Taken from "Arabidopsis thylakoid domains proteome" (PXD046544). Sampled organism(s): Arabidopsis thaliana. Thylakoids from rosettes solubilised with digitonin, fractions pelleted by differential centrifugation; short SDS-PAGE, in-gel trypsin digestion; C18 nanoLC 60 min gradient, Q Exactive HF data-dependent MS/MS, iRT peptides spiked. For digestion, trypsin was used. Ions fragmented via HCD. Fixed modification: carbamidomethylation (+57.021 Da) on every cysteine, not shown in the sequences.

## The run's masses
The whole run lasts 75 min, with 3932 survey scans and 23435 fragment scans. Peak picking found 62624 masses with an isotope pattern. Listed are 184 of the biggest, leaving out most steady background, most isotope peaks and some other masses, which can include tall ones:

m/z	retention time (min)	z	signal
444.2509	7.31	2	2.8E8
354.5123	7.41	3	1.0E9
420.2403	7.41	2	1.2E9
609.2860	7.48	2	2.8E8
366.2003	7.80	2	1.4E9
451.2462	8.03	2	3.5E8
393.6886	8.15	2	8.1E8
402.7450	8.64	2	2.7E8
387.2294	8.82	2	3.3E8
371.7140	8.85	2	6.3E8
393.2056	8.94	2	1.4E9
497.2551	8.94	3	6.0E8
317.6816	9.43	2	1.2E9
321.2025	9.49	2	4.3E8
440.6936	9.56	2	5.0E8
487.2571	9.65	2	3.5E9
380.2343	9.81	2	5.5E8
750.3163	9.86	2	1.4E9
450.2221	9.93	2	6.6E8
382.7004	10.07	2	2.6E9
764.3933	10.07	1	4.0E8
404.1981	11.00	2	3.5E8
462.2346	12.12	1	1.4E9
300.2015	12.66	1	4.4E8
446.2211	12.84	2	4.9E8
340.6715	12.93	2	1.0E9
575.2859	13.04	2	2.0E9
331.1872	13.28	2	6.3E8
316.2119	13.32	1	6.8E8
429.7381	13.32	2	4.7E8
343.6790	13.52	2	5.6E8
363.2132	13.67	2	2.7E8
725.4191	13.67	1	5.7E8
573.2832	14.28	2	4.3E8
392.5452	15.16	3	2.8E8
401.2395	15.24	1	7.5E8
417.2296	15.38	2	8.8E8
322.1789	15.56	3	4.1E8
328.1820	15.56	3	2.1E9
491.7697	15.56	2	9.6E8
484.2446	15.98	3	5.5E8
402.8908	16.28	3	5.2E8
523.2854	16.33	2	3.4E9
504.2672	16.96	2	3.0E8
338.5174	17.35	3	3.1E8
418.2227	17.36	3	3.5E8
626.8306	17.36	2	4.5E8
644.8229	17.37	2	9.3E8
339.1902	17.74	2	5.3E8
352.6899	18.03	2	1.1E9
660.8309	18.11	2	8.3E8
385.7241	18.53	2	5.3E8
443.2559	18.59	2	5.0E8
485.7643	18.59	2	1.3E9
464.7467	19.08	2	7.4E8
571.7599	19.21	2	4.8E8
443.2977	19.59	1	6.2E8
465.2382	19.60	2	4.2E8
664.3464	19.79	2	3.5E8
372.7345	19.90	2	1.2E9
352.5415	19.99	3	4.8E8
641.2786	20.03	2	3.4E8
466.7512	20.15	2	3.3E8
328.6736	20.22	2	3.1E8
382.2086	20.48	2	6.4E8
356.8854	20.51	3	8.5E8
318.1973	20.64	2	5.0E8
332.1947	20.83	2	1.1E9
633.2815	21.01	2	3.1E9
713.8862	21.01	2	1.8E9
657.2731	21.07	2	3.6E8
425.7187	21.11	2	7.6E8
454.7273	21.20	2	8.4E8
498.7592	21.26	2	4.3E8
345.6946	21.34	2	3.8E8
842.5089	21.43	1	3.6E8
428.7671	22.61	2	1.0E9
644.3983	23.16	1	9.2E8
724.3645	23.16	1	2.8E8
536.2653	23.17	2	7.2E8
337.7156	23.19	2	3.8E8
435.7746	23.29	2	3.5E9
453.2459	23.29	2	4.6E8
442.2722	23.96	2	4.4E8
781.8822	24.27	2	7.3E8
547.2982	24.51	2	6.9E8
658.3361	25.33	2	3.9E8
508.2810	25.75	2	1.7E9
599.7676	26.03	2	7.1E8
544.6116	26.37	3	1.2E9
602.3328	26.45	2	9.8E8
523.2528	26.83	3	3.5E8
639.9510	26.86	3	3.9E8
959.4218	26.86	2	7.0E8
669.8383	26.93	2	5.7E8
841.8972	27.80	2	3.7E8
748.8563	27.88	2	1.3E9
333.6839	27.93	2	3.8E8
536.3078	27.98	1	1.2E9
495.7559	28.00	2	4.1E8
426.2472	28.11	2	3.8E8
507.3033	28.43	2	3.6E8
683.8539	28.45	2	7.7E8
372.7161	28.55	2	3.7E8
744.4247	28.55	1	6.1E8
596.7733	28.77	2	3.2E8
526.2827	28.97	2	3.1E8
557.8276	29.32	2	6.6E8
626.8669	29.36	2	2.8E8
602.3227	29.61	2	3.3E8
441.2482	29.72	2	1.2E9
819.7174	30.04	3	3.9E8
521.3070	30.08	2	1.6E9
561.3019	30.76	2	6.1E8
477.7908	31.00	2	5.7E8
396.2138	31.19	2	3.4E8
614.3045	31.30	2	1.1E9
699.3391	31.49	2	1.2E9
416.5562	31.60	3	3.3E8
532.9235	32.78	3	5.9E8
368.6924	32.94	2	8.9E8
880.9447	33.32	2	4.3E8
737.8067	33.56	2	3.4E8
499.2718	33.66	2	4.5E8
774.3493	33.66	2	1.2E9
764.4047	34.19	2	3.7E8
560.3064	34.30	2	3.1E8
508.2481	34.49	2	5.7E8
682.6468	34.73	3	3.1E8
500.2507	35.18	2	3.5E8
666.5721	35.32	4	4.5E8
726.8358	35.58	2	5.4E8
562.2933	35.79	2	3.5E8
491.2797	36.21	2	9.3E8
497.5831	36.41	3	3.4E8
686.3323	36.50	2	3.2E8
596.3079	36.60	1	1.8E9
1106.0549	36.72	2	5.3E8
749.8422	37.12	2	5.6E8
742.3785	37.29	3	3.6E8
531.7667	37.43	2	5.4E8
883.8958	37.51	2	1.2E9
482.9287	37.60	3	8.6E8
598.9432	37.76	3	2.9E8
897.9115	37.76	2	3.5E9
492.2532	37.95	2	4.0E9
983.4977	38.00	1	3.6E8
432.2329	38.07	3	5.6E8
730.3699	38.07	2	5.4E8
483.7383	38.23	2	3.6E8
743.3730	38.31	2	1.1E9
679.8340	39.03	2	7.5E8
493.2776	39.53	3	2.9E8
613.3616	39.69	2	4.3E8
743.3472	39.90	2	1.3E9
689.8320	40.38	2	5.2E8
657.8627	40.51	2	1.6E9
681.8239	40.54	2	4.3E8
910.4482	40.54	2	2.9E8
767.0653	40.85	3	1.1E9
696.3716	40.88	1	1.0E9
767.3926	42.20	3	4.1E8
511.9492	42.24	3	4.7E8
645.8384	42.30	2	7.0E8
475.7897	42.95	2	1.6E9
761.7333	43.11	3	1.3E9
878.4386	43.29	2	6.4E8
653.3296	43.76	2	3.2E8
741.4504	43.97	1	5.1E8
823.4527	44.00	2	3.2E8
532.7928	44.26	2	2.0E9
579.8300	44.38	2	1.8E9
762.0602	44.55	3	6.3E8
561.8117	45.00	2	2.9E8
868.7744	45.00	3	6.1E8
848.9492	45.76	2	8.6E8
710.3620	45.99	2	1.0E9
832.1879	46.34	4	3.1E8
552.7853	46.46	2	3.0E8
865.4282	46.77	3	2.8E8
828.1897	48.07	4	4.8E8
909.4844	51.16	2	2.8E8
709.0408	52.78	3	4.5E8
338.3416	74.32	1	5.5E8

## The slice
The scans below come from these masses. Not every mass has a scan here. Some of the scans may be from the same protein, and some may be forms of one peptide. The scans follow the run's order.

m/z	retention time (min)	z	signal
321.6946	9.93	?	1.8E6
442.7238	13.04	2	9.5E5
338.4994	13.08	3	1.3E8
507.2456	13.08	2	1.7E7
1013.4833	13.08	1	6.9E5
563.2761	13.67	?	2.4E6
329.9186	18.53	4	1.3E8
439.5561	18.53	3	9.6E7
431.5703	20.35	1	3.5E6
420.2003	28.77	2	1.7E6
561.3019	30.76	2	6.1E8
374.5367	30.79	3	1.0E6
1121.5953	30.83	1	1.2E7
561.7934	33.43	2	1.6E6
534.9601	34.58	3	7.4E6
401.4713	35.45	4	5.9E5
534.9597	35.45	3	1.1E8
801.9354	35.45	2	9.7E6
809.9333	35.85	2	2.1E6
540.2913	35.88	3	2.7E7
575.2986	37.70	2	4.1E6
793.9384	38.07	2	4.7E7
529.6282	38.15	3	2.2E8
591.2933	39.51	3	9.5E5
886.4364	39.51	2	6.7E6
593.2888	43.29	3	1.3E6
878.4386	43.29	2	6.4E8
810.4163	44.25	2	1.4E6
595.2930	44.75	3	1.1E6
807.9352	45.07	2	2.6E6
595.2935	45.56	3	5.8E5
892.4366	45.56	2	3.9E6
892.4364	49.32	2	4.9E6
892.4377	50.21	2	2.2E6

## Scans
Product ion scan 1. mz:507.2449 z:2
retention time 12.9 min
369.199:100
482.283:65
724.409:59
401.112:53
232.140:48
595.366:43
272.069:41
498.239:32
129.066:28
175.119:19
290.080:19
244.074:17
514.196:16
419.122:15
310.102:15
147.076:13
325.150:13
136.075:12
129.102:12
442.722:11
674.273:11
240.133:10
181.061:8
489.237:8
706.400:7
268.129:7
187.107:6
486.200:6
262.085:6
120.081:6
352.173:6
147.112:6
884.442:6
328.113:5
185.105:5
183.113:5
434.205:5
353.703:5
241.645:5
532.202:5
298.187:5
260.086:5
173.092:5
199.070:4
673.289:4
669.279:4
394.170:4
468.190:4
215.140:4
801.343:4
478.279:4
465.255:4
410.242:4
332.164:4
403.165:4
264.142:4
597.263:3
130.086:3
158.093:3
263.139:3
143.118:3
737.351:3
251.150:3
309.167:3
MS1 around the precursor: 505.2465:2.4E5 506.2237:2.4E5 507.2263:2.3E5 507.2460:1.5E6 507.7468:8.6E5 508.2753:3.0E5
Interpreted peaks: 175.12 is y1; 232.14 is y2; 369.20 is y3; 482.28 is y4; 241.65 is y4^2+; 595.37 is y5; 298.19 is y5^2+; 724.41 is y6; 884.44 is y7; 442.72 is y7^2+; 290.08 is b2; 419.12 is b3; 532.20 is b4; 158.09 is y1-NH3; 352.17 is y3-NH3; 465.26 is y4-NH3; 706.40 is y6-H2O; 353.70 is y6-H2O^2+; 434.21 is y7-NH3^2+; 272.07 is b2-H2O; 401.11 is b3-H2O; 514.20 is b4-H2O; 262.09 is a2; 498.24 is prec-H2O^2+; 251.15 is int IH; 403.17 is int CEL
Sequence: ECELIHGR - secure, 99%
Source protein: Chlorophyll a-b binding protein CP29.2, chloroplastic (LHCB4.2, Q9XF88) (or a close relative)

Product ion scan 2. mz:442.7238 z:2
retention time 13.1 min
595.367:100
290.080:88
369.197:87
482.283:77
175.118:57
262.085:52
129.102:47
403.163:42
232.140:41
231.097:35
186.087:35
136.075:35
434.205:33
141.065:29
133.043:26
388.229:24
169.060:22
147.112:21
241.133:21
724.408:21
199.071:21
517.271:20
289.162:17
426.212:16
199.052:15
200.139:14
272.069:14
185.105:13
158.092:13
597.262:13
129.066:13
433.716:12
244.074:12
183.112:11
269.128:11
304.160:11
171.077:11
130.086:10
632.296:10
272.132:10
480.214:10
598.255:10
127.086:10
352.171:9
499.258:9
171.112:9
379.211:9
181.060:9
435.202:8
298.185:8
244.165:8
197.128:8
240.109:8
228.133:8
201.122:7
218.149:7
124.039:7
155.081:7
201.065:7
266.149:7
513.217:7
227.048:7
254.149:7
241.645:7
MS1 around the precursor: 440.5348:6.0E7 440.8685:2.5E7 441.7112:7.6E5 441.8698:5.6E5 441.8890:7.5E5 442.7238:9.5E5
Compared with scan 1, the neutral mass is about 129.04 Da lighter. Recurring here: that scan's y1, y2, y3, y4, y4^2+, y5, y5^2+ and y6. Moved by the same mass: scan 1's b3 to 290.08 (b2 here), b4 to 403.16 (b3 here).
Interpreted peaks: 175.12 is y1; 232.14 is y2; 369.20 is y3; 482.28 is y4; 241.65 is y4^2+; 595.37 is y5; 298.19 is y5^2+; 724.41 is y6; 290.08 is b2; 403.16 is b3; 158.09 is y1-NH3; 352.17 is y3-NH3; 272.07 is b2-H2O; 133.04 is a1; 262.09 is a2; 433.72 is prec-H2O^2+; 434.21 is prec-NH3^2+
Sequence: CELIHGR - secure, 99%
Source protein: Chlorophyll a-b binding protein CP29.2, chloroplastic (LHCB4.2, Q9XF88) (or a close relative)

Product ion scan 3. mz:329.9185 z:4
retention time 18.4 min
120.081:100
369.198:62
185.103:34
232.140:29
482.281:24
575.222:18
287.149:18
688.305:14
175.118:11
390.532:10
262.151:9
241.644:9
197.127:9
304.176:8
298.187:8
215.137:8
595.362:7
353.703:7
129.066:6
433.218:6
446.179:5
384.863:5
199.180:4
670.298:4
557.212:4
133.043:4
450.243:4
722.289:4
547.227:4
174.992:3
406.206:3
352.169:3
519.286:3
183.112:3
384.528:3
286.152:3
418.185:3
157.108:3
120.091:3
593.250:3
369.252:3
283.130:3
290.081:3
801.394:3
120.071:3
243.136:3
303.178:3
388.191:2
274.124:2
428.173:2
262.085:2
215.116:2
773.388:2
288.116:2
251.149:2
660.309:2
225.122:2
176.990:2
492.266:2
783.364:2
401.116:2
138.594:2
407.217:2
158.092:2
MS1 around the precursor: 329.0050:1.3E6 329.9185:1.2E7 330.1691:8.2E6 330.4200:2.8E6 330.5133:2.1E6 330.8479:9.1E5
Relative to scan 1, this peptide measures about 303.17 Da heavier. Shared peaks include scan 1's y1, y2, y3, y4, y4^2+, y5 and y5^2+. Shifted by that mass: scan 1's b2 to 593.25 (b4 here), b3 to 722.29 (b5 here).
Interpreted peaks: 175.12 is y1; 232.14 is y2; 369.20 is y3; 185.10 is y3^2+; 482.28 is y4; 241.64 is y4^2+; 595.36 is y5; 298.19 is y5^2+; 390.53 is y9^3+; 304.18 is b2; 433.22 is b3; 593.25 is b4; 722.29 is b5; 157.11 is y1-H2O; 158.09 is y1-NH3; 352.17 is y3-NH3; 353.70 is y6-H2O^2+; 287.15 is b2-NH3; 251.15 is int IH; 262.09 is int EC-CO; 286.15 is int RE; 290.08 is int EC; 428.17 is int REC-H2O; 446.18 is int REC; 575.22 is int RECE; 120.08 is imm. F; 133.04 is imm. C(cam)
Sequence: FRECELIHGR - secure, 99%
Source protein: Chlorophyll a-b binding protein CP29.2, chloroplastic (LHCB4.2, Q9XF88) (or a close relative)

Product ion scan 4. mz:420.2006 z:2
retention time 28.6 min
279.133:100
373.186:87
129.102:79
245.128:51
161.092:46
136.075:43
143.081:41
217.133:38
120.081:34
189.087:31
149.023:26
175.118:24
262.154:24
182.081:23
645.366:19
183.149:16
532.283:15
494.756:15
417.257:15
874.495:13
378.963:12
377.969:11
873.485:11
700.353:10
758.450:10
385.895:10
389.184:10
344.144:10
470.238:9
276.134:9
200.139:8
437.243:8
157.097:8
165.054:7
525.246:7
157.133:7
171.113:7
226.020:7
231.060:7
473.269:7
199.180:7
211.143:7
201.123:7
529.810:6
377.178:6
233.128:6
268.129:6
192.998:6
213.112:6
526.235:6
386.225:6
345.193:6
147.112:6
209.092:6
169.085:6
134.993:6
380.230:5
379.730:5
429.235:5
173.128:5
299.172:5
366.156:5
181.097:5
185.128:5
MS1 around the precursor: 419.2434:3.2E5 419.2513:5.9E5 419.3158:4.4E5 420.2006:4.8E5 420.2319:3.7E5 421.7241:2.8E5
Interpreted peaks: 182.08 is y1; 279.13 is y2; 189.09 is b2; 389.18 is y3-H2O; 268.13 is b3-H2O; 161.09 is a2; 373.19 is int PFQ; 470.24 is int PFQP; 120.08 is imm. F; 136.08 is imm. Y
Sequence: STPFQPY - favoured, 80%
Source protein: Chlorophyll a-b binding protein CP29.2, chloroplastic (LHCB4.2, Q9XF88) (or a close relative), if the peptide is right

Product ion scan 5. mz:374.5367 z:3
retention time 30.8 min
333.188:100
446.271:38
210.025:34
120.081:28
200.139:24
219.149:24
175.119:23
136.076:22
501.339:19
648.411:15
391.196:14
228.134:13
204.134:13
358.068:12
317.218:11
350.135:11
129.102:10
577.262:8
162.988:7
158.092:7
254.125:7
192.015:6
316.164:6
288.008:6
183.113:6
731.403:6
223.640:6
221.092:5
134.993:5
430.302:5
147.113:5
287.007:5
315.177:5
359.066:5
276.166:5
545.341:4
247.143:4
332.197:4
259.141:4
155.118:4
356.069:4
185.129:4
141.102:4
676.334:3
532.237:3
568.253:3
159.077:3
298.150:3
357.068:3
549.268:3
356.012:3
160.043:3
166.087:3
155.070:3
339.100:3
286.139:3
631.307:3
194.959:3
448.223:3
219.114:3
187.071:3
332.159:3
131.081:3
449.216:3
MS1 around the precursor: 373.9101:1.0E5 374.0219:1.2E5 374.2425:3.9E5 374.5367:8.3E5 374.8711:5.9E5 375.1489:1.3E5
Interpreted peaks: 175.12 is y1; 276.17 is y2; 333.19 is y3; 446.27 is y4; 223.64 is y4^2+; 545.34 is y5; 731.40 is y7; 228.13 is b2; 391.20 is b3; 448.22 is b4; 577.26 is b5; 676.33 is b6; 158.09 is y1-NH3; 259.14 is y2-NH3; 315.18 is y3-H2O; 316.16 is y3-NH3; 200.14 is a2; 549.27 is a5; 131.08 is int GT-CO; 159.08 is int GT; 187.07 is int GE; 221.09 is int YG; 286.14 is int GEV; 350.14 is int YGE; 136.08 is imm. Y
Sequence: NLYGEVIGTR - secure, 99%
Source protein: Chlorophyll a-b binding protein CP29.2, chloroplastic (LHCB4.2, Q9XF88)

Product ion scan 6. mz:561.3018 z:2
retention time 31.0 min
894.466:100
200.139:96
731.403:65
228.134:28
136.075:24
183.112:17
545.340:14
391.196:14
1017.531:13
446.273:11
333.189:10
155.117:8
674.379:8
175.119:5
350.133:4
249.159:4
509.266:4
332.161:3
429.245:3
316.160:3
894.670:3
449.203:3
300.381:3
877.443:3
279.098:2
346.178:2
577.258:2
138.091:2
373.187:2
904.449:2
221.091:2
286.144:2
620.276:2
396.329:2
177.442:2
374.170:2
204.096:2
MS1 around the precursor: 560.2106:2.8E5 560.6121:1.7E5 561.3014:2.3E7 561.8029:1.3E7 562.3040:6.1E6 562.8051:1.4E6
Same neutral mass as scan 5, in a different charge state and at about the same time. The peaks in common include that scan's b2, b3, b5, y1, y3, y4, y5 and y7.
Interpreted peaks: 175.12 is y1; 333.19 is y3; 446.27 is y4; 545.34 is y5; 674.38 is y6; 731.40 is y7; 894.47 is y8; 228.13 is b2; 391.20 is b3; 577.26 is b5; 316.16 is y3-NH3; 429.25 is y4-NH3; 877.44 is y8-NH3; 373.19 is b3-H2O; 374.17 is b3-NH3; 200.14 is a2; 221.09 is int YG; 350.13 is int YGE; 449.20 is int YGEV; 136.08 is imm. Y
Sequence: NLYGEVIGTR - secure, 99%
Source protein: Chlorophyll a-b binding protein CP29.2, chloroplastic (LHCB4.2, Q9XF88)

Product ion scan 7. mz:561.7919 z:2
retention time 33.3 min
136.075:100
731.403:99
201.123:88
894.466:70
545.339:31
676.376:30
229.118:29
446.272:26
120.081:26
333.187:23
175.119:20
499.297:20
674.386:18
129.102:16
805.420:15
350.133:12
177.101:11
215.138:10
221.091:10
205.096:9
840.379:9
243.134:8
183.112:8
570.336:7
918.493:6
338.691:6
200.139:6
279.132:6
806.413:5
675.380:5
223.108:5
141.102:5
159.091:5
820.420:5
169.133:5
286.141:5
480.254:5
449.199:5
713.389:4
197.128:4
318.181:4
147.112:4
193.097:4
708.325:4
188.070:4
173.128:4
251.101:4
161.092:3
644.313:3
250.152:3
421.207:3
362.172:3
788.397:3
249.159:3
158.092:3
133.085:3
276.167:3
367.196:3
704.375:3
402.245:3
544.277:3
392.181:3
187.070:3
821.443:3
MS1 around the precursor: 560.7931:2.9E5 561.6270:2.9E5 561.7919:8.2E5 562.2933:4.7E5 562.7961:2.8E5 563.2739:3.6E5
Compared with scan 6, this peptide measures about 0.98 Da heavier. Shared peaks include scan 6's y1, y3, y4, y5, y6, y7 and y8. Moved by the same mass: that scan's b2 to 229.12, b3 to 392.18.
Interpreted peaks: 175.12 is y1; 276.17 is y2; 333.19 is y3; 446.27 is y4; 545.34 is y5; 674.39 is y6; 731.40 is y7; 894.47 is y8; 229.12 is b2; 392.18 is b3; 449.20 is b4; 158.09 is y1-NH3; 713.39 is y7-H2O; 201.12 is a2; 421.21 is a4; 187.07 is int GE; 193.10 is int YG-CO; 221.09 is int YG; 286.14 is int GEV; 350.13 is int YGE; 136.08 is imm. Y
Sequence: N(deam)LYGEVIGTR - secure, 98%
Source protein: Chlorophyll a-b binding protein CP29.2, chloroplastic (LHCB4.2, Q9XF88)

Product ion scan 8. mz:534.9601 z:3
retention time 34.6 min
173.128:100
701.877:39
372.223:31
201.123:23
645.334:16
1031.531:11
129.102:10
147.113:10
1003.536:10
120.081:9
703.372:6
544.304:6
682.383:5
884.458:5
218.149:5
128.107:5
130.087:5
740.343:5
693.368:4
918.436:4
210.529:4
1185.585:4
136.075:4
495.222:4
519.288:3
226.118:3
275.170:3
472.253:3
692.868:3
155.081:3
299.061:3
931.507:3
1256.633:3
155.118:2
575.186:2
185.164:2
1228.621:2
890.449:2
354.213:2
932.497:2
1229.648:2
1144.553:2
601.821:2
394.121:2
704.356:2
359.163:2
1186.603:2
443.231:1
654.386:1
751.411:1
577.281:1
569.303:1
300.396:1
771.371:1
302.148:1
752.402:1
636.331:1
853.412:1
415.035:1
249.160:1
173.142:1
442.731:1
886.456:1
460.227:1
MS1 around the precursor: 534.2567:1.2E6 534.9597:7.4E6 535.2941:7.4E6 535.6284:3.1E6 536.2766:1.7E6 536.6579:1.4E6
Interpreted peaks: 147.11 is y1; 218.15 is y2; 275.17 is y3; 372.22 is y4; 519.29 is y5; 931.51 is y8; 544.30 is y9^2+; 601.82 is y10^2+; 645.33 is y11^2+; 701.88 is y12^2+; 751.41 is y13^2+; 201.12 is b2; 693.37 is b12^2+; 129.10 is y1-H2O; 130.09 is y1-NH3; 354.21 is y4-H2O; 636.33 is y11-H2O^2+; 692.87 is y12-H2O^2+; 173.13 is a2; 155.08 is int PG; 226.12 is int PGA; 302.15 is int FPG; 472.25 is int ISDR; 120.08 is imm. F
Sequence: TVISDRPLW(ox)FPGAK - favoured, 65%; or TVISDRP(ox)LWFPGAK - outside chance, 10%
The peaks do not settle the modification site.
Source protein: Chlorophyll a-b binding protein CP29.2, chloroplastic (LHCB4.2, Q9XF88), if the peptide is right

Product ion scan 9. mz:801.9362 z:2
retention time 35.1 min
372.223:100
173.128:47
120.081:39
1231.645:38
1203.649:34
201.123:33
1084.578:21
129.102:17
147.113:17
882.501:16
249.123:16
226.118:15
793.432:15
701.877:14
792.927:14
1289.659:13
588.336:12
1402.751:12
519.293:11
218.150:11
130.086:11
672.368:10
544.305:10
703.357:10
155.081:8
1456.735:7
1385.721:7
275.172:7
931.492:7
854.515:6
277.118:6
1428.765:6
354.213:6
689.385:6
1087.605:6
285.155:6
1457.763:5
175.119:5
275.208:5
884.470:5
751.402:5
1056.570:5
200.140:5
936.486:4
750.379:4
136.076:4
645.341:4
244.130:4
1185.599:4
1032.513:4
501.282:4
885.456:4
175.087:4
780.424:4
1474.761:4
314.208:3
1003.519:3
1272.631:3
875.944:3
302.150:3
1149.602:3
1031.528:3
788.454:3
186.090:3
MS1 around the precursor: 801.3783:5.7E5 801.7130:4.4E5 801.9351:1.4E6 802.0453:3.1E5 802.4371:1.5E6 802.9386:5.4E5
Interpreted peaks: 147.11 is y1; 218.15 is y2; 275.17 is y3; 372.22 is y4; 519.29 is y5; 931.49 is y8; 1087.61 is y9; 544.31 is y9^2+; 1289.66 is y11; 645.34 is y11^2+; 1402.75 is y12; 701.88 is y12^2+; 751.40 is y13^2+; 201.12 is b2; 314.21 is b3; 672.37 is b6; 882.50 is b8; 1084.58 is b9; 1231.65 is b10; 1385.72 is b12; 1456.74 is b13; 129.10 is y1-H2O; 130.09 is y1-NH3; 200.14 is y2-H2O; 354.21 is y4-H2O; 1185.60 is y10-NH3; 1272.63 is y11-NH3; 173.13 is a2; 1203.65 is a10; 1428.77 is a13; 792.93 is prec-H2O^2+; 793.43 is prec-NH3^2+; 155.08 is int PG; 226.12 is int PGA; 302.15 is int FPG; 120.08 is imm. F
Sequence: TVISDRPLW(ox)FPGAK - probable, 90%
Source protein: Chlorophyll a-b binding protein CP29.2, chloroplastic (LHCB4.2, Q9XF88)

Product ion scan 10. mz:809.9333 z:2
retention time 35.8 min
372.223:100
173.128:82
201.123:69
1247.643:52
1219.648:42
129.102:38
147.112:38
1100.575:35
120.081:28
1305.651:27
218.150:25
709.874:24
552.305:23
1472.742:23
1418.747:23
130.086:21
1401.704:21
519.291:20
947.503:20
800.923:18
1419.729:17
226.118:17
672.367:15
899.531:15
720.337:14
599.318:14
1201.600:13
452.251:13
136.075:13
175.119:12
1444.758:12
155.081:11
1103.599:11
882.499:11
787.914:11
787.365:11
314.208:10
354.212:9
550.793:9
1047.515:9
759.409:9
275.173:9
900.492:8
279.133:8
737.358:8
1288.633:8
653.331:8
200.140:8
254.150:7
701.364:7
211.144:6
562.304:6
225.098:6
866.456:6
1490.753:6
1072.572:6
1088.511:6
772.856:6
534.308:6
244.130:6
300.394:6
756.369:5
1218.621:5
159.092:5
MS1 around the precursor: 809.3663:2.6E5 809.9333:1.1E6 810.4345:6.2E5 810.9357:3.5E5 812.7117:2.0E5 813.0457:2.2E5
Relative to scan 9, the neutral mass is about 15.99 Da heavier. Shared peaks include scan 9's b3, b6, b8, y1, y2, y3, y4 and y5. Moved by the same mass: scan 9's b9 to 1100.58, b10 to 1247.64, b12 to 1401.70, b13 to 1472.74, y8 to 947.50.
Interpreted peaks: 147.11 is y1; 218.15 is y2; 275.17 is y3; 372.22 is y4; 519.29 is y5; 737.36 is y6; 947.50 is y8; 1103.60 is y9; 552.31 is y9^2+; 1218.62 is y10; 1305.65 is y11; 653.33 is y11^2+; 1418.75 is y12; 709.87 is y12^2+; 759.41 is y13^2+; 201.12 is b2; 314.21 is b3; 672.37 is b6; 882.50 is b8; 1100.58 is b9; 550.79 is b9^2+; 1247.64 is b10; 1401.70 is b12; 701.36 is b12^2+; 1472.74 is b13; 129.10 is y1-H2O; 130.09 is y1-NH3; 200.14 is y2-H2O; 354.21 is y4-H2O; 720.34 is y6-NH3; 1201.60 is y10-NH3; 1288.63 is y11-NH3; 173.13 is a2; 1072.57 is a9; 1219.65 is a10; 1444.76 is a13; 800.92 is prec-H2O^2+; 155.08 is int PG; 211.14 is int PL; 226.12 is int PGA; 120.08 is imm. F; 159.09 is imm. W
Sequence: TVISDRPLW(diox)FPGAK - probable, 90%
Source protein: Chlorophyll a-b binding protein CP29.2, chloroplastic (LHCB4.2, Q9XF88)

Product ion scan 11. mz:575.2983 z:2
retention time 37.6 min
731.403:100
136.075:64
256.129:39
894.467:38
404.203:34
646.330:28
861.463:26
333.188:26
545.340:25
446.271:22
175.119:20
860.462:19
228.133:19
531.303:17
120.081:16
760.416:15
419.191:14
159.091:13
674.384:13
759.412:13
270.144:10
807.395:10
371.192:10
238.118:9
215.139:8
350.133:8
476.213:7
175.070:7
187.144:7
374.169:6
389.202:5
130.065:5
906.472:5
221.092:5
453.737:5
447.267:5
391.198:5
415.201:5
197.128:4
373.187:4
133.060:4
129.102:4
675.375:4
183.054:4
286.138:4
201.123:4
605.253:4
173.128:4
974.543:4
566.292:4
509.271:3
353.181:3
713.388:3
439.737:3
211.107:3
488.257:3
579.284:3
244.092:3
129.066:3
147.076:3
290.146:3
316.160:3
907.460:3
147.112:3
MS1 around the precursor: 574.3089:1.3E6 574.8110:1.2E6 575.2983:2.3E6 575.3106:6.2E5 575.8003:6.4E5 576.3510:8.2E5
Compared with scan 6, this peptide measures about 27.99 Da heavier. The peaks in common include scan 6's y1, y3, y4, y5, y6, y7 and y8. Shifted by that mass: scan 6's b2 to 256.13, b3 to 419.19, b5 to 605.25.
Interpreted peaks: 175.12 is y1; 333.19 is y3; 446.27 is y4; 545.34 is y5; 674.38 is y6; 731.40 is y7; 894.47 is y8; 256.13 is b2; 419.19 is b3; 476.21 is b4; 605.25 is b5; 316.16 is y3-NH3; 713.39 is y7-H2O; 238.12 is b2-H2O; 228.13 is a2; 391.20 is a3; 566.29 is prec-H2O^2+; 221.09 is int YG; 286.14 is int GEV; 350.13 is int YGE; 136.08 is imm. Y
Sequence: (fo)-NLYGEVIGTR - probable, 85%
Source protein: Chlorophyll a-b binding protein CP29.2, chloroplastic (LHCB4.2, Q9XF88)

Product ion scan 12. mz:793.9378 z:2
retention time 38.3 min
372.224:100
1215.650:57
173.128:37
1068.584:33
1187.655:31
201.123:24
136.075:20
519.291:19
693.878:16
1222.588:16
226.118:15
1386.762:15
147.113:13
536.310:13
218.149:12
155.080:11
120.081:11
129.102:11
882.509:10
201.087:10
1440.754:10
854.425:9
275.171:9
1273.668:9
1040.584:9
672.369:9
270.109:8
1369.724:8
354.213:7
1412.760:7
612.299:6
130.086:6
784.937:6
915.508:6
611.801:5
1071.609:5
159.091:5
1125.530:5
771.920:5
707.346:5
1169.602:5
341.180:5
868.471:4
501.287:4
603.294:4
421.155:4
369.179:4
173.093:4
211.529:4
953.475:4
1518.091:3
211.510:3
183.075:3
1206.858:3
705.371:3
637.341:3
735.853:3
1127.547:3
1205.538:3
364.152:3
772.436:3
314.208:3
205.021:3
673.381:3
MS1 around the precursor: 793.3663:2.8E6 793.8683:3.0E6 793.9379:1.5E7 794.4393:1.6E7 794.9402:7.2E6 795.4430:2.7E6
Compared with scan 9, the neutral mass is about 16.00 Da lighter. The peaks in common include that scan's b3, b6, b8, y1, y2, y3, y4 and y5. Moved by the same mass: scan 9's b9 to 1068.58, b10 to 1215.65, b12 to 1369.72, b13 to 1440.75, y8 to 915.51.
Interpreted peaks: 147.11 is y1; 218.15 is y2; 275.17 is y3; 372.22 is y4; 519.29 is y5; 705.37 is y6; 915.51 is y8; 1071.61 is y9; 536.31 is y9^2+; 1273.67 is y11; 637.34 is y11^2+; 1386.76 is y12; 693.88 is y12^2+; 201.12 is b2; 314.21 is b3; 672.37 is b6; 882.51 is b8; 1068.58 is b9; 1215.65 is b10; 1369.72 is b12; 1440.75 is b13; 129.10 is y1-H2O; 130.09 is y1-NH3; 354.21 is y4-H2O; 1169.60 is y10-NH3; 173.13 is a2; 1040.58 is a9; 1187.66 is a10; 1412.76 is a13; 784.94 is prec-H2O^2+; 155.08 is int PG; 226.12 is int PGA; 120.08 is imm. F; 159.09 is imm. W
Sequence: TVISDRPLWFPGAK - secure, 99%
Source protein: Chlorophyll a-b binding protein CP29.2, chloroplastic (LHCB4.2, Q9XF88)

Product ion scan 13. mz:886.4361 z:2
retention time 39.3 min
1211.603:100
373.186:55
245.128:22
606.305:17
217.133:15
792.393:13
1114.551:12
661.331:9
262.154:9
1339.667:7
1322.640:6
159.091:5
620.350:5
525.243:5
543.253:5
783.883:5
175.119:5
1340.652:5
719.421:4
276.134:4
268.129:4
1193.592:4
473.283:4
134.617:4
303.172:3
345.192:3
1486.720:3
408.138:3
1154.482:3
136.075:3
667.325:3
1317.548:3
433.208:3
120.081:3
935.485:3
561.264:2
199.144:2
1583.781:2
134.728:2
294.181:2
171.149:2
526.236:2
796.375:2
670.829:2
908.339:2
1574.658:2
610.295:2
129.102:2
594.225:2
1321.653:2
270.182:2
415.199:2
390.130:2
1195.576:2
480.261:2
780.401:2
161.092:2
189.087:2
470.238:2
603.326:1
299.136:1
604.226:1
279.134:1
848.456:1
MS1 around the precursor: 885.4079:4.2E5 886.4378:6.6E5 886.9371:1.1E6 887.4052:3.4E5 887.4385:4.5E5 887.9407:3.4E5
Interpreted peaks: 175.12 is y1; 303.17 is y2; 473.28 is y4; 620.35 is y5; 719.42 is y6; 848.46 is y7; 935.49 is y8; 1211.60 is y10; 606.31 is y10^2+; 1339.67 is y11; 1486.72 is y12; 1583.78 is y13; 792.39 is y13^2+; 189.09 is b2; 433.21 is b4; 561.26 is b5; 603.33 is y5-NH3; 1193.59 is y10-H2O; 1321.65 is y11-H2O; 1322.64 is y11-NH3; 661.33 is y11-H2O^2+; 783.88 is y13-NH3^2+; 268.13 is b3-H2O; 415.20 is b4-H2O; 543.25 is b5-H2O; 161.09 is a2; 217.13 is int PF-CO; 245.13 is int PF; 276.13 is int FQ; 373.19 is int PFQ; 120.08 is imm. F; 136.08 is imm. Y
Sequence: STPFQP(ox)YSEVFGIQR - outside chance, 20%; or STPFQP(ox)YSEVFGLQR - outside chance, 20%
Leucine and isoleucine cannot be told apart here.
Source protein: Chlorophyll a-b binding protein CP29.2, chloroplastic (LHCB4.2, Q9XF88) (or a close relative), if the peptide is right

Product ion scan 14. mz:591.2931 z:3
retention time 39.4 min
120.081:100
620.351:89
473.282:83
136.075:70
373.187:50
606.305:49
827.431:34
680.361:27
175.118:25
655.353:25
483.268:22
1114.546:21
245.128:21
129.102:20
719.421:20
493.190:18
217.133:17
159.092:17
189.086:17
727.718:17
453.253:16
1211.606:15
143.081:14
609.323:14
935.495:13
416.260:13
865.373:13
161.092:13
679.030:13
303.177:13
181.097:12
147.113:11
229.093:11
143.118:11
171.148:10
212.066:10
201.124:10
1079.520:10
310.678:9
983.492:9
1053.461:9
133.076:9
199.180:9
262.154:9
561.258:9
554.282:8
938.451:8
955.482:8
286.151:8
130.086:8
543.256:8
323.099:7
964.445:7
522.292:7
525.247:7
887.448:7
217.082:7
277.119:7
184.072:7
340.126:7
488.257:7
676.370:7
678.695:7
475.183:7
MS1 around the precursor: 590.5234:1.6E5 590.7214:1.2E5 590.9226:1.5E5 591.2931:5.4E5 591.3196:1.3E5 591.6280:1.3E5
Interpreted peaks: 175.12 is y1; 303.18 is y2; 416.26 is y3; 473.28 is y4; 620.35 is y5; 310.68 is y5^2+; 719.42 is y6; 935.50 is y8; 1211.61 is y10; 606.31 is y10^2+; 189.09 is b2; 561.26 is b5; 1053.46 is b9; 286.15 is y2-NH3; 543.26 is b5-H2O; 161.09 is a2; 217.08 is int SE; 217.13 is int PF-CO; 245.13 is int PF; 277.12 is int P(ox)Y; 373.19 is int PFQ; 493.19 is int P(ox)YSE; 120.08 is imm. F; 136.08 is imm. Y
Sequence: STPFQP(ox)YSEVFGIQR - outside chance, 35%; or STPFQP(ox)YSEVFGLQR - outside chance, 35%
Leucine and isoleucine cannot be told apart here.
Source protein: Chlorophyll a-b binding protein CP29.2, chloroplastic (LHCB4.2, Q9XF88) (or a close relative), if the peptide is right

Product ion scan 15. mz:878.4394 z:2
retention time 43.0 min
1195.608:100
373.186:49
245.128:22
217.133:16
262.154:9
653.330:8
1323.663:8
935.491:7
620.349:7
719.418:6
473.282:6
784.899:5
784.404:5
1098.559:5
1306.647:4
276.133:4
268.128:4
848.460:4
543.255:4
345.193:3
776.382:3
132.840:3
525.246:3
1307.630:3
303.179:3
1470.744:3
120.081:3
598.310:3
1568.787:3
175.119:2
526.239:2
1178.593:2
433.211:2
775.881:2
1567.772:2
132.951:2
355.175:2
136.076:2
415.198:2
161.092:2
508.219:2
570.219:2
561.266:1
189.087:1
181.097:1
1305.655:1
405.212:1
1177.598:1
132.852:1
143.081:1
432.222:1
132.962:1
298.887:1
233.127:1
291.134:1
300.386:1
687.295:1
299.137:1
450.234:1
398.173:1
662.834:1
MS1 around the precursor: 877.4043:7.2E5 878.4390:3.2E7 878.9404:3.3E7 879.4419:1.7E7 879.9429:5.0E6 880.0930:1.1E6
Interpreted peaks: 175.12 is y1; 303.18 is y2; 473.28 is y4; 620.35 is y5; 719.42 is y6; 848.46 is y7; 935.49 is y8; 1098.56 is y9; 1195.61 is y10; 598.31 is y10^2+; 1323.66 is y11; 1470.74 is y12; 1567.77 is y13; 784.40 is y13^2+; 189.09 is b2; 433.21 is b4; 561.27 is b5; 1177.60 is y10-H2O; 1178.59 is y10-NH3; 1305.66 is y11-H2O; 1306.65 is y11-NH3; 653.33 is y11-H2O^2+; 775.88 is y13-NH3^2+; 268.13 is b3-H2O; 415.20 is b4-H2O; 543.26 is b5-H2O; 161.09 is a2; 405.21 is a4; 217.13 is int PF-CO; 245.13 is int PF; 276.13 is int FQ; 373.19 is int PFQ; 120.08 is imm. F; 136.08 is imm. Y; 776.38 is y13-NH3^2+ isotope; 784.90 is y13^2+ isotope; 1568.79 is y13 isotope
Sequence: STPFQPYSEVFGIQR - uncertain, 50%; or STPFQPYSEVFGLQR - uncertain, 50%
Leucine and isoleucine cannot be told apart here.
Source protein: Chlorophyll a-b binding protein CP29.2, chloroplastic (LHCB4.2, Q9XF88) (or a close relative)

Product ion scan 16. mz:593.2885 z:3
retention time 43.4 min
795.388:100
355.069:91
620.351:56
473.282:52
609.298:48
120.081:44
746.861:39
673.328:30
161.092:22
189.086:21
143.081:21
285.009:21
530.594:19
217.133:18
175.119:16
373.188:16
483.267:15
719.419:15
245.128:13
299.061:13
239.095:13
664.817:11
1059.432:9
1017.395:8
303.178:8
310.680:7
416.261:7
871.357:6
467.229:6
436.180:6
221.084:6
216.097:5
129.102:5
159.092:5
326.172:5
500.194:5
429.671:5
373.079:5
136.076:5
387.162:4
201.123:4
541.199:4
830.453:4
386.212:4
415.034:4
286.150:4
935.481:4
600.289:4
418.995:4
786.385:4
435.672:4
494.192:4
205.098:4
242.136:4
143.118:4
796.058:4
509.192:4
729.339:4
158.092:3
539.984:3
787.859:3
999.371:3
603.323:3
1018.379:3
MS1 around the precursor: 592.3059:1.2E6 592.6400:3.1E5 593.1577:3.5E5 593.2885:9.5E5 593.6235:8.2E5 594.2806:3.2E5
Interpreted peaks: 175.12 is y1; 303.18 is y2; 416.26 is y3; 473.28 is y4; 620.35 is y5; 310.68 is y5^2+; 719.42 is y6; 609.30 is y10^2+; 673.33 is y11^2+; 746.86 is y12^2+; 795.39 is y13^2+; 530.59 is y13^3+; 189.09 is b2; 1059.43 is b9; 158.09 is y1-NH3; 286.15 is y2-NH3; 603.32 is y5-NH3; 600.29 is y10-H2O^2+; 664.82 is y11-NH3^2+; 786.39 is y13-H2O^2+; 161.09 is a2; 205.10 is int FG; 217.13 is int PF-CO; 245.13 is int PF; 373.19 is int PFQ; 120.08 is imm. F; 136.08 is imm. Y
Sequence: STPFQPYSEVFGIQR with a sodium ion in place of a proton (+21.982 Da) (unlocalised) - uncertain, 45%; or STPFQPYSEVFGLQR and a sodium ion in place of a proton (+21.982 Da), position not fixed by the fragments - uncertain, 45%
Leucine and isoleucine cannot be told apart here.
Source protein: Chlorophyll a-b binding protein CP29.2, chloroplastic (LHCB4.2, Q9XF88) (or a close relative)

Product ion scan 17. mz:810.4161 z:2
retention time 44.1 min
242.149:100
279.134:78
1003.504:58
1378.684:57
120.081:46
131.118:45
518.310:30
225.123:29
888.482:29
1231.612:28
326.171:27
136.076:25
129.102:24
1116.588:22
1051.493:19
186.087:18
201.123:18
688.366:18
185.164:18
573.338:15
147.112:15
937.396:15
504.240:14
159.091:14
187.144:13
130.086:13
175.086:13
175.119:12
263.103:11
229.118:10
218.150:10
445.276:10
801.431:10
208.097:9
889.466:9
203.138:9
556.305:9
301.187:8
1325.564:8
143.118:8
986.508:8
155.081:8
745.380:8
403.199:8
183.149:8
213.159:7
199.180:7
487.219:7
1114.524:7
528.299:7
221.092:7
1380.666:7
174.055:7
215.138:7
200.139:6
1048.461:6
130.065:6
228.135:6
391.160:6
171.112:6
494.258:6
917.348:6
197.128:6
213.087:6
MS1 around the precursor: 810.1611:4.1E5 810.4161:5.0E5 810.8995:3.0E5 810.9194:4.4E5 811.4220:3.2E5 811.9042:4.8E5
Interpreted peaks: 147.11 is y1; 218.15 is y2; 445.28 is y4; 573.34 is y5; 688.37 is y6; 888.48 is y8; 1003.50 is y9; 1116.59 is y10; 1231.61 is y11; 1378.68 is y12; 242.15 is b2; 504.24 is b4; 129.10 is y1-H2O; 130.09 is y1-NH3; 200.14 is y2-H2O; 201.12 is y2-NH3; 556.31 is y5-NH3; 225.12 is b2-NH3; 487.22 is b4-NH3; 228.14 is int NL; 229.12 is int DL; 263.10 is int FD; 391.16 is int QFD; 120.08 is imm. F
Sequence: LQFDLDSLDQNLAK - uncertain, 50%; or LQFDIDSLDQNLAK - uncertain, 50%
Leucine and isoleucine cannot be told apart here.
Source protein: Chlorophyll a-b binding protein CP29.2, chloroplastic (LHCB4.2, Q9XF88) (or a close relative)

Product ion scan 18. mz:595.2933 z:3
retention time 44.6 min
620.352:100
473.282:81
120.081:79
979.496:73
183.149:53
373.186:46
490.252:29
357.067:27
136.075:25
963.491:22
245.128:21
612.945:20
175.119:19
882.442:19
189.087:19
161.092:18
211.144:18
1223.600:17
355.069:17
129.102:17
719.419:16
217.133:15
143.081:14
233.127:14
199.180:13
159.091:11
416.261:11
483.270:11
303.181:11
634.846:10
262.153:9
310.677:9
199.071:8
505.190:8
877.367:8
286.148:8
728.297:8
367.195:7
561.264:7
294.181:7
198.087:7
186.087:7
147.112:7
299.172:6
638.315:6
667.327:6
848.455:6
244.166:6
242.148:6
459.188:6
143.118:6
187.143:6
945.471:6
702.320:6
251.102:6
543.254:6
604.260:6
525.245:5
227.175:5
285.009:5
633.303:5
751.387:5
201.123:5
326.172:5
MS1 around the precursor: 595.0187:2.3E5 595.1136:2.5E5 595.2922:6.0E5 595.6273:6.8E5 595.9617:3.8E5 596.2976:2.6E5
Interpreted peaks: 175.12 is y1; 303.18 is y2; 416.26 is y3; 473.28 is y4; 620.35 is y5; 310.68 is y5^2+; 719.42 is y6; 848.46 is y7; 963.49 is y8; 1223.60 is y10; 189.09 is b2; 561.26 is b5; 286.15 is y2-NH3; 945.47 is y8-H2O; 667.33 is y11-H2O^2+; 543.25 is b5-H2O; 161.09 is a2; 217.13 is int PF-CO; 242.15 is int IQ; 245.13 is int PF; 299.17 is int GIQ; 373.19 is int PFQ; 505.19 is int PYS(fo)E; 604.26 is int PYS(fo)EV; 633.30 is int PFQPY; 120.08 is imm. F; 136.08 is imm. Y
Sequence: STPFQPYS(fo)EVFGIQR - uncertain, 45%; or STPFQPYS(fo)EVFGLQR - uncertain, 45%
Leucine and isoleucine cannot be told apart here.
Source protein: Chlorophyll a-b binding protein CP29.2, chloroplastic (LHCB4.2, Q9XF88) (or a close relative)

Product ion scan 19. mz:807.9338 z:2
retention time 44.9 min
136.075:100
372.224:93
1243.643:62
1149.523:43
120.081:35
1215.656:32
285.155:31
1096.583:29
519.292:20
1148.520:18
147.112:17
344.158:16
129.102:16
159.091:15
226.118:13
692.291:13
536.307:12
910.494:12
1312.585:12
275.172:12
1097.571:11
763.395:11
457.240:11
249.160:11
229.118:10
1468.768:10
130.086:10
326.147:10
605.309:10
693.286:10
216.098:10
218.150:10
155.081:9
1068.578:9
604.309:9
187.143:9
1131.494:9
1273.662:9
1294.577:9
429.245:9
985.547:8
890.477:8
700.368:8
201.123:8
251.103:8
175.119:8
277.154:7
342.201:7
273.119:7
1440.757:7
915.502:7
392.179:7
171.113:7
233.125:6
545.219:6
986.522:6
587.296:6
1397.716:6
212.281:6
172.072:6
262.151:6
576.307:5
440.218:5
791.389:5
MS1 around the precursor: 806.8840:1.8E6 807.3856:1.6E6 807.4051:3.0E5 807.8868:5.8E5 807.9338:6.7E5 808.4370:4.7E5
Compared with scan 12, this peptide measures about 27.99 Da heavier. Shared peaks include scan 12's y1, y2, y3, y4, y5, y8, y9^2+ and y11. Shifted by that mass: that scan's b2 to 229.12, b3 to 342.20, b6 to 700.37, b8 to 910.49, b9 to 1096.58.
Interpreted peaks: 147.11 is y1; 218.15 is y2; 275.17 is y3; 372.22 is y4; 519.29 is y5; 915.50 is y8; 536.31 is y9^2+; 1273.66 is y11; 229.12 is b2; 342.20 is b3; 700.37 is b6; 910.49 is b8; 1096.58 is b9; 1243.64 is b10; 1397.72 is b12; 1468.77 is b13; 129.10 is y1-H2O; 130.09 is y1-NH3; 201.12 is a2; 1068.58 is a9; 1215.66 is a10; 1440.76 is a13; 155.08 is int PG; 226.12 is int PGA; 120.08 is imm. F; 159.09 is imm. W
Sequence: (fo)-TVISDRPLWFPGAK - favoured, 80%; or T(fo)VISDRPLWFPGAK - outside chance, 10%
The peaks do not settle the modification site.
Source protein: Chlorophyll a-b binding protein CP29.2, chloroplastic (LHCB4.2, Q9XF88)

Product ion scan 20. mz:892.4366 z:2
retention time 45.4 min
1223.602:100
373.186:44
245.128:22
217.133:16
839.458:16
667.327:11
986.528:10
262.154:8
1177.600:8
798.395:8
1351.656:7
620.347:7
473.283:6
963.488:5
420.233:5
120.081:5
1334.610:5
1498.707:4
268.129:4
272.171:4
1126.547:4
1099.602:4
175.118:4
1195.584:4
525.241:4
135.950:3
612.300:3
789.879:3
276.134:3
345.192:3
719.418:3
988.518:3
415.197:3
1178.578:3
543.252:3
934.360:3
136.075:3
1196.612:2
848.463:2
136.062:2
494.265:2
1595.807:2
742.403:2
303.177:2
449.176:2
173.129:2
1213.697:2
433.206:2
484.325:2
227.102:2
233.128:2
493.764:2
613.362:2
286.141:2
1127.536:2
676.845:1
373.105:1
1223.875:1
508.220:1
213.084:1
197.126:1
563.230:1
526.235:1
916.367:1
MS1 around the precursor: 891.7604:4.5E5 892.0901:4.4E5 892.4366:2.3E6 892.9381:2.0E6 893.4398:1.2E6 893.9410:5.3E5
Interpreted peaks: 175.12 is y1; 303.18 is y2; 473.28 is y4; 620.35 is y5; 719.42 is y6; 848.46 is y7; 963.49 is y8; 1126.55 is y9; 1223.60 is y10; 612.30 is y10^2+; 1351.66 is y11; 1498.71 is y12; 1595.81 is y13; 798.40 is y13^2+; 286.14 is b3; 433.21 is b4; 667.33 is y11-H2O^2+; 789.88 is y13-NH3^2+; 268.13 is b3-H2O; 415.20 is b4-H2O; 543.25 is b5-H2O; 217.13 is int PF-CO; 245.13 is int PF; 276.13 is int FQ; 373.19 is int PFQ; 120.08 is imm. F; 136.08 is imm. Y
Sequence: STPFQPYS(fo)EVFGIQR - uncertain, 45%; or STPFQPYS(fo)EVFGLQR - uncertain, 45%
Leucine and isoleucine cannot be told apart here.
Source protein: Chlorophyll a-b binding protein CP29.2, chloroplastic (LHCB4.2, Q9XF88) (or a close relative)

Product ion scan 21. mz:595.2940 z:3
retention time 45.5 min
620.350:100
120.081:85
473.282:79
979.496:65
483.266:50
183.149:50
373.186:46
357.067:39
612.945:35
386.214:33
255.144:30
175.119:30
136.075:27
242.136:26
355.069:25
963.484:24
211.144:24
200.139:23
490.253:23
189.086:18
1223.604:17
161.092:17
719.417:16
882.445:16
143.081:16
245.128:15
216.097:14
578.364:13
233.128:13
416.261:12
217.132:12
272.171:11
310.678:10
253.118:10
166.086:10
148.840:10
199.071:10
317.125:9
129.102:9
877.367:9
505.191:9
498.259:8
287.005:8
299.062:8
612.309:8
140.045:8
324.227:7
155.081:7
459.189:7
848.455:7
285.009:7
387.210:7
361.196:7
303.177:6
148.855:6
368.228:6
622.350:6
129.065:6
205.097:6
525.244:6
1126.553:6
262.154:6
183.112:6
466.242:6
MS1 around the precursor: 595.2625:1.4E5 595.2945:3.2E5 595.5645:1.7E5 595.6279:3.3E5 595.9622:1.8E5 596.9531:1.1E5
Interpreted peaks: 175.12 is y1; 303.18 is y2; 416.26 is y3; 473.28 is y4; 620.35 is y5; 310.68 is y5^2+; 719.42 is y6; 848.46 is y7; 963.48 is y8; 1126.55 is y9; 1223.60 is y10; 612.31 is y10^2+; 189.09 is b2; 161.09 is a2; 373.19 is int PFQ; 505.19 is int PYS(fo)E; 120.08 is imm. F; 136.08 is imm. Y
Sequence: STPFQPYS(fo)EVFGIQR - uncertain, 45%; or STPFQPYS(fo)EVFGLQR - uncertain, 45%
Leucine and isoleucine cannot be told apart here.
Source protein: Chlorophyll a-b binding protein CP29.2, chloroplastic (LHCB4.2, Q9XF88) (or a close relative)

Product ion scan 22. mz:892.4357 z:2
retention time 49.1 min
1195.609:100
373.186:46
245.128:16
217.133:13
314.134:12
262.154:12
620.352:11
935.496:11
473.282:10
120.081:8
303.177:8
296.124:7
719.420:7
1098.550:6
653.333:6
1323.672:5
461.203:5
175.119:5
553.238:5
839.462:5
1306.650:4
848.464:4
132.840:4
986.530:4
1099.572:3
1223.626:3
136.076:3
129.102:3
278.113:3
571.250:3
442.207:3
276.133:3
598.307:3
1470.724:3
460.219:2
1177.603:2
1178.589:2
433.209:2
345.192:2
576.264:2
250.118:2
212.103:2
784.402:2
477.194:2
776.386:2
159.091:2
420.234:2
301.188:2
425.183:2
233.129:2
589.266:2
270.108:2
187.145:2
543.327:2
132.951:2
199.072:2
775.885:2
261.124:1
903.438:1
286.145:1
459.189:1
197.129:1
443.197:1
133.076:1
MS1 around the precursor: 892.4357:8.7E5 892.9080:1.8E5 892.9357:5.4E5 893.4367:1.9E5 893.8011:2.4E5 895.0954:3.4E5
Interpreted peaks: 175.12 is y1; 303.18 is y2; 473.28 is y4; 620.35 is y5; 719.42 is y6; 848.46 is y7; 935.50 is y8; 1098.55 is y9; 1195.61 is y10; 598.31 is y10^2+; 1323.67 is y11; 1470.72 is y12; 784.40 is y13^2+; 314.13 is b3; 461.20 is b4; 589.27 is b5; 1177.60 is y10-H2O; 1178.59 is y10-NH3; 1306.65 is y11-NH3; 653.33 is y11-H2O^2+; 775.89 is y13-NH3^2+; 199.07 is b2-H2O; 296.12 is b3-H2O; 443.20 is b4-H2O; 571.25 is b5-H2O; 433.21 is a4; 217.13 is int PF-CO; 233.13 is int PY-CO; 245.13 is int PF; 261.12 is int PY; 276.13 is int FQ; 373.19 is int PFQ; 477.19 is int PYSE; 576.26 is int PYSEV; 120.08 is imm. F; 136.08 is imm. Y; 776.39 is y13-NH3^2+ isotope
Sequence: (fo)-STPFQPYSEVFGIQR - outside chance, 30%; or (fo)-STPFQPYSEVFGLQR - outside chance, 30%; or S(fo)TPFQPYSEVFGIQR - outside chance, 25%; or ST(fo)PFQPYSEVFGIQR - outside chance, 10%
Source protein: Chlorophyll a-b binding protein CP29.2, chloroplastic (LHCB4.2, Q9XF88) (or a close relative)

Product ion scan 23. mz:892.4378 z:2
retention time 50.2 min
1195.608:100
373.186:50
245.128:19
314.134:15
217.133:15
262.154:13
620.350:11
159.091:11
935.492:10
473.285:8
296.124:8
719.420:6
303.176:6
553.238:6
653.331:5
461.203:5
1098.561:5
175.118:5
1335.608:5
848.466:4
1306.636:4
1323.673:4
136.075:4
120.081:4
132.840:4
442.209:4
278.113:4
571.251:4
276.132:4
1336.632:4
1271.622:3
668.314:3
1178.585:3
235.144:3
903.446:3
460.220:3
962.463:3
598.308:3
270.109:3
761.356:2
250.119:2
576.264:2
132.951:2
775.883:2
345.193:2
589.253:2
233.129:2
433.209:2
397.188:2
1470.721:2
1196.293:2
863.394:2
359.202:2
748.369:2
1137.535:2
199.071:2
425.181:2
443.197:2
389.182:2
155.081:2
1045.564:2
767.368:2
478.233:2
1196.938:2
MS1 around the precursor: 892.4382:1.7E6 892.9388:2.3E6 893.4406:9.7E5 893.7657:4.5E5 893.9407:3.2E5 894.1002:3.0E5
Interpreted peaks: 175.12 is y1; 303.18 is y2; 473.29 is y4; 620.35 is y5; 719.42 is y6; 848.47 is y7; 935.49 is y8; 1098.56 is y9; 1195.61 is y10; 598.31 is y10^2+; 1323.67 is y11; 1470.72 is y12; 314.13 is b3; 461.20 is b4; 589.25 is b5; 1178.59 is y10-NH3; 1306.64 is y11-NH3; 653.33 is y11-H2O^2+; 775.88 is y13-NH3^2+; 199.07 is b2-H2O; 296.12 is b3-H2O; 443.20 is b4-H2O; 571.25 is b5-H2O; 433.21 is a4; 217.13 is int PF-CO; 245.13 is int PF; 276.13 is int FQ; 373.19 is int PFQ; 389.18 is int QPY; 576.26 is int PYSEV; 120.08 is imm. F; 136.08 is imm. Y
Sequence: (fo)-STPFQPYSEVFGIQR - outside chance, 35%; or (fo)-STPFQPYSEVFGLQR - outside chance, 35%; or S(fo)TPFQPYSEVFGIQR - outside chance, 15%; or ST(fo)PFQPYSEVFGIQR - outside chance, 5%
Source protein: Chlorophyll a-b binding protein CP29.2, chloroplastic (LHCB4.2, Q9XF88) (or a close relative)

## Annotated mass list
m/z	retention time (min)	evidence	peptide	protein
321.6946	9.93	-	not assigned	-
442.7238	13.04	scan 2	CELIHGR	LHCB4.2 (or a close relative)
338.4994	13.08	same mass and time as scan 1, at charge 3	ECELIHGR	LHCB4.2 (or a close relative)
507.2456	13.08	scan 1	ECELIHGR	LHCB4.2 (or a close relative)
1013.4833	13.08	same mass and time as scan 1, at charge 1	ECELIHGR	LHCB4.2 (or a close relative)
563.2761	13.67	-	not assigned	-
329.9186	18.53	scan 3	FRECELIHGR	LHCB4.2 (or a close relative)
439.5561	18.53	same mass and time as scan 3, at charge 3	FRECELIHGR	LHCB4.2 (or a close relative)
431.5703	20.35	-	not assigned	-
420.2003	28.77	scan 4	STPFQPY (uncertain)	LHCB4.2 (or a close relative), if the peptide is right
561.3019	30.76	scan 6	NLYGEVIGTR	LHCB4.2
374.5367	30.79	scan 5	NLYGEVIGTR	LHCB4.2
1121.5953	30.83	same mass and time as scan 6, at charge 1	NLYGEVIGTR	LHCB4.2
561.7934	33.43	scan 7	N(deam)LYGEVIGTR	LHCB4.2
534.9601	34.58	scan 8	TVISDRPLW(ox)FPGAK (uncertain)	LHCB4.2, if the peptide is right
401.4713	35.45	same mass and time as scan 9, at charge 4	TVISDRPLW(ox)FPGAK	LHCB4.2
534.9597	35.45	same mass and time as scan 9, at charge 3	TVISDRPLW(ox)FPGAK	LHCB4.2
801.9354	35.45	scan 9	TVISDRPLW(ox)FPGAK	LHCB4.2
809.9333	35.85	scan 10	TVISDRPLW(diox)FPGAK	LHCB4.2
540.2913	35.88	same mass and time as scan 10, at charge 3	TVISDRPLW(diox)FPGAK	LHCB4.2
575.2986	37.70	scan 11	(fo)-NLYGEVIGTR	LHCB4.2
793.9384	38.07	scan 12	TVISDRPLWFPGAK	LHCB4.2
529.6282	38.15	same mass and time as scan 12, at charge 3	TVISDRPLWFPGAK	LHCB4.2
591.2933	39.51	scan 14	STPFQP(ox)YSEVFGIQR (only a guess)	LHCB4.2 (or a close relative), if the peptide is right
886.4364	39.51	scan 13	STPFQP(ox)YSEVFGIQR (only a guess)	LHCB4.2 (or a close relative), if the peptide is right
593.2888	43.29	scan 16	STPFQPYSEVFGIQR and a sodium ion in place of a proton (+21.982 Da), position not fixed by the fragments (I or L uncertain)	LHCB4.2 (or a close relative)
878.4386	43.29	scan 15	STPFQPYSEVFGIQR (I or L uncertain)	LHCB4.2 (or a close relative)
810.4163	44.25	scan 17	LQFDLDSLDQNLAK (I or L uncertain)	LHCB4.2 (or a close relative)
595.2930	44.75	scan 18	STPFQPYS(fo)EVFGIQR (I or L uncertain)	LHCB4.2 (or a close relative)
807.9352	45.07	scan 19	(fo)-TVISDRPLWFPGAK (site uncertain)	LHCB4.2
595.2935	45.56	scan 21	STPFQPYS(fo)EVFGIQR (I or L uncertain)	LHCB4.2 (or a close relative)
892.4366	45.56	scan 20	STPFQPYS(fo)EVFGIQR (I or L uncertain)	LHCB4.2 (or a close relative)
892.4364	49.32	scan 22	(fo)-STPFQPYSEVFGIQR (site uncertain)	LHCB4.2 (or a close relative)
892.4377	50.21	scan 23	(fo)-STPFQPYSEVFGIQR (site uncertain)	LHCB4.2 (or a close relative)

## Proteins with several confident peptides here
- Scans 1, 2, 3, 5, 6, 7, 9, 10, 11, 12, 15, 16, 17, 18, 19, 20, 21, 22 and 23: 7 peptides of Chlorophyll a-b binding protein CP29.2, chloroplastic (LHCB4.2, Q9XF88). These scans cover residues 47-60, 87-110 and 118-142 of its 287 residues. 5 of the peptides could also come from a close relative. Scans 4, 8, 13 and 14 may belong here too.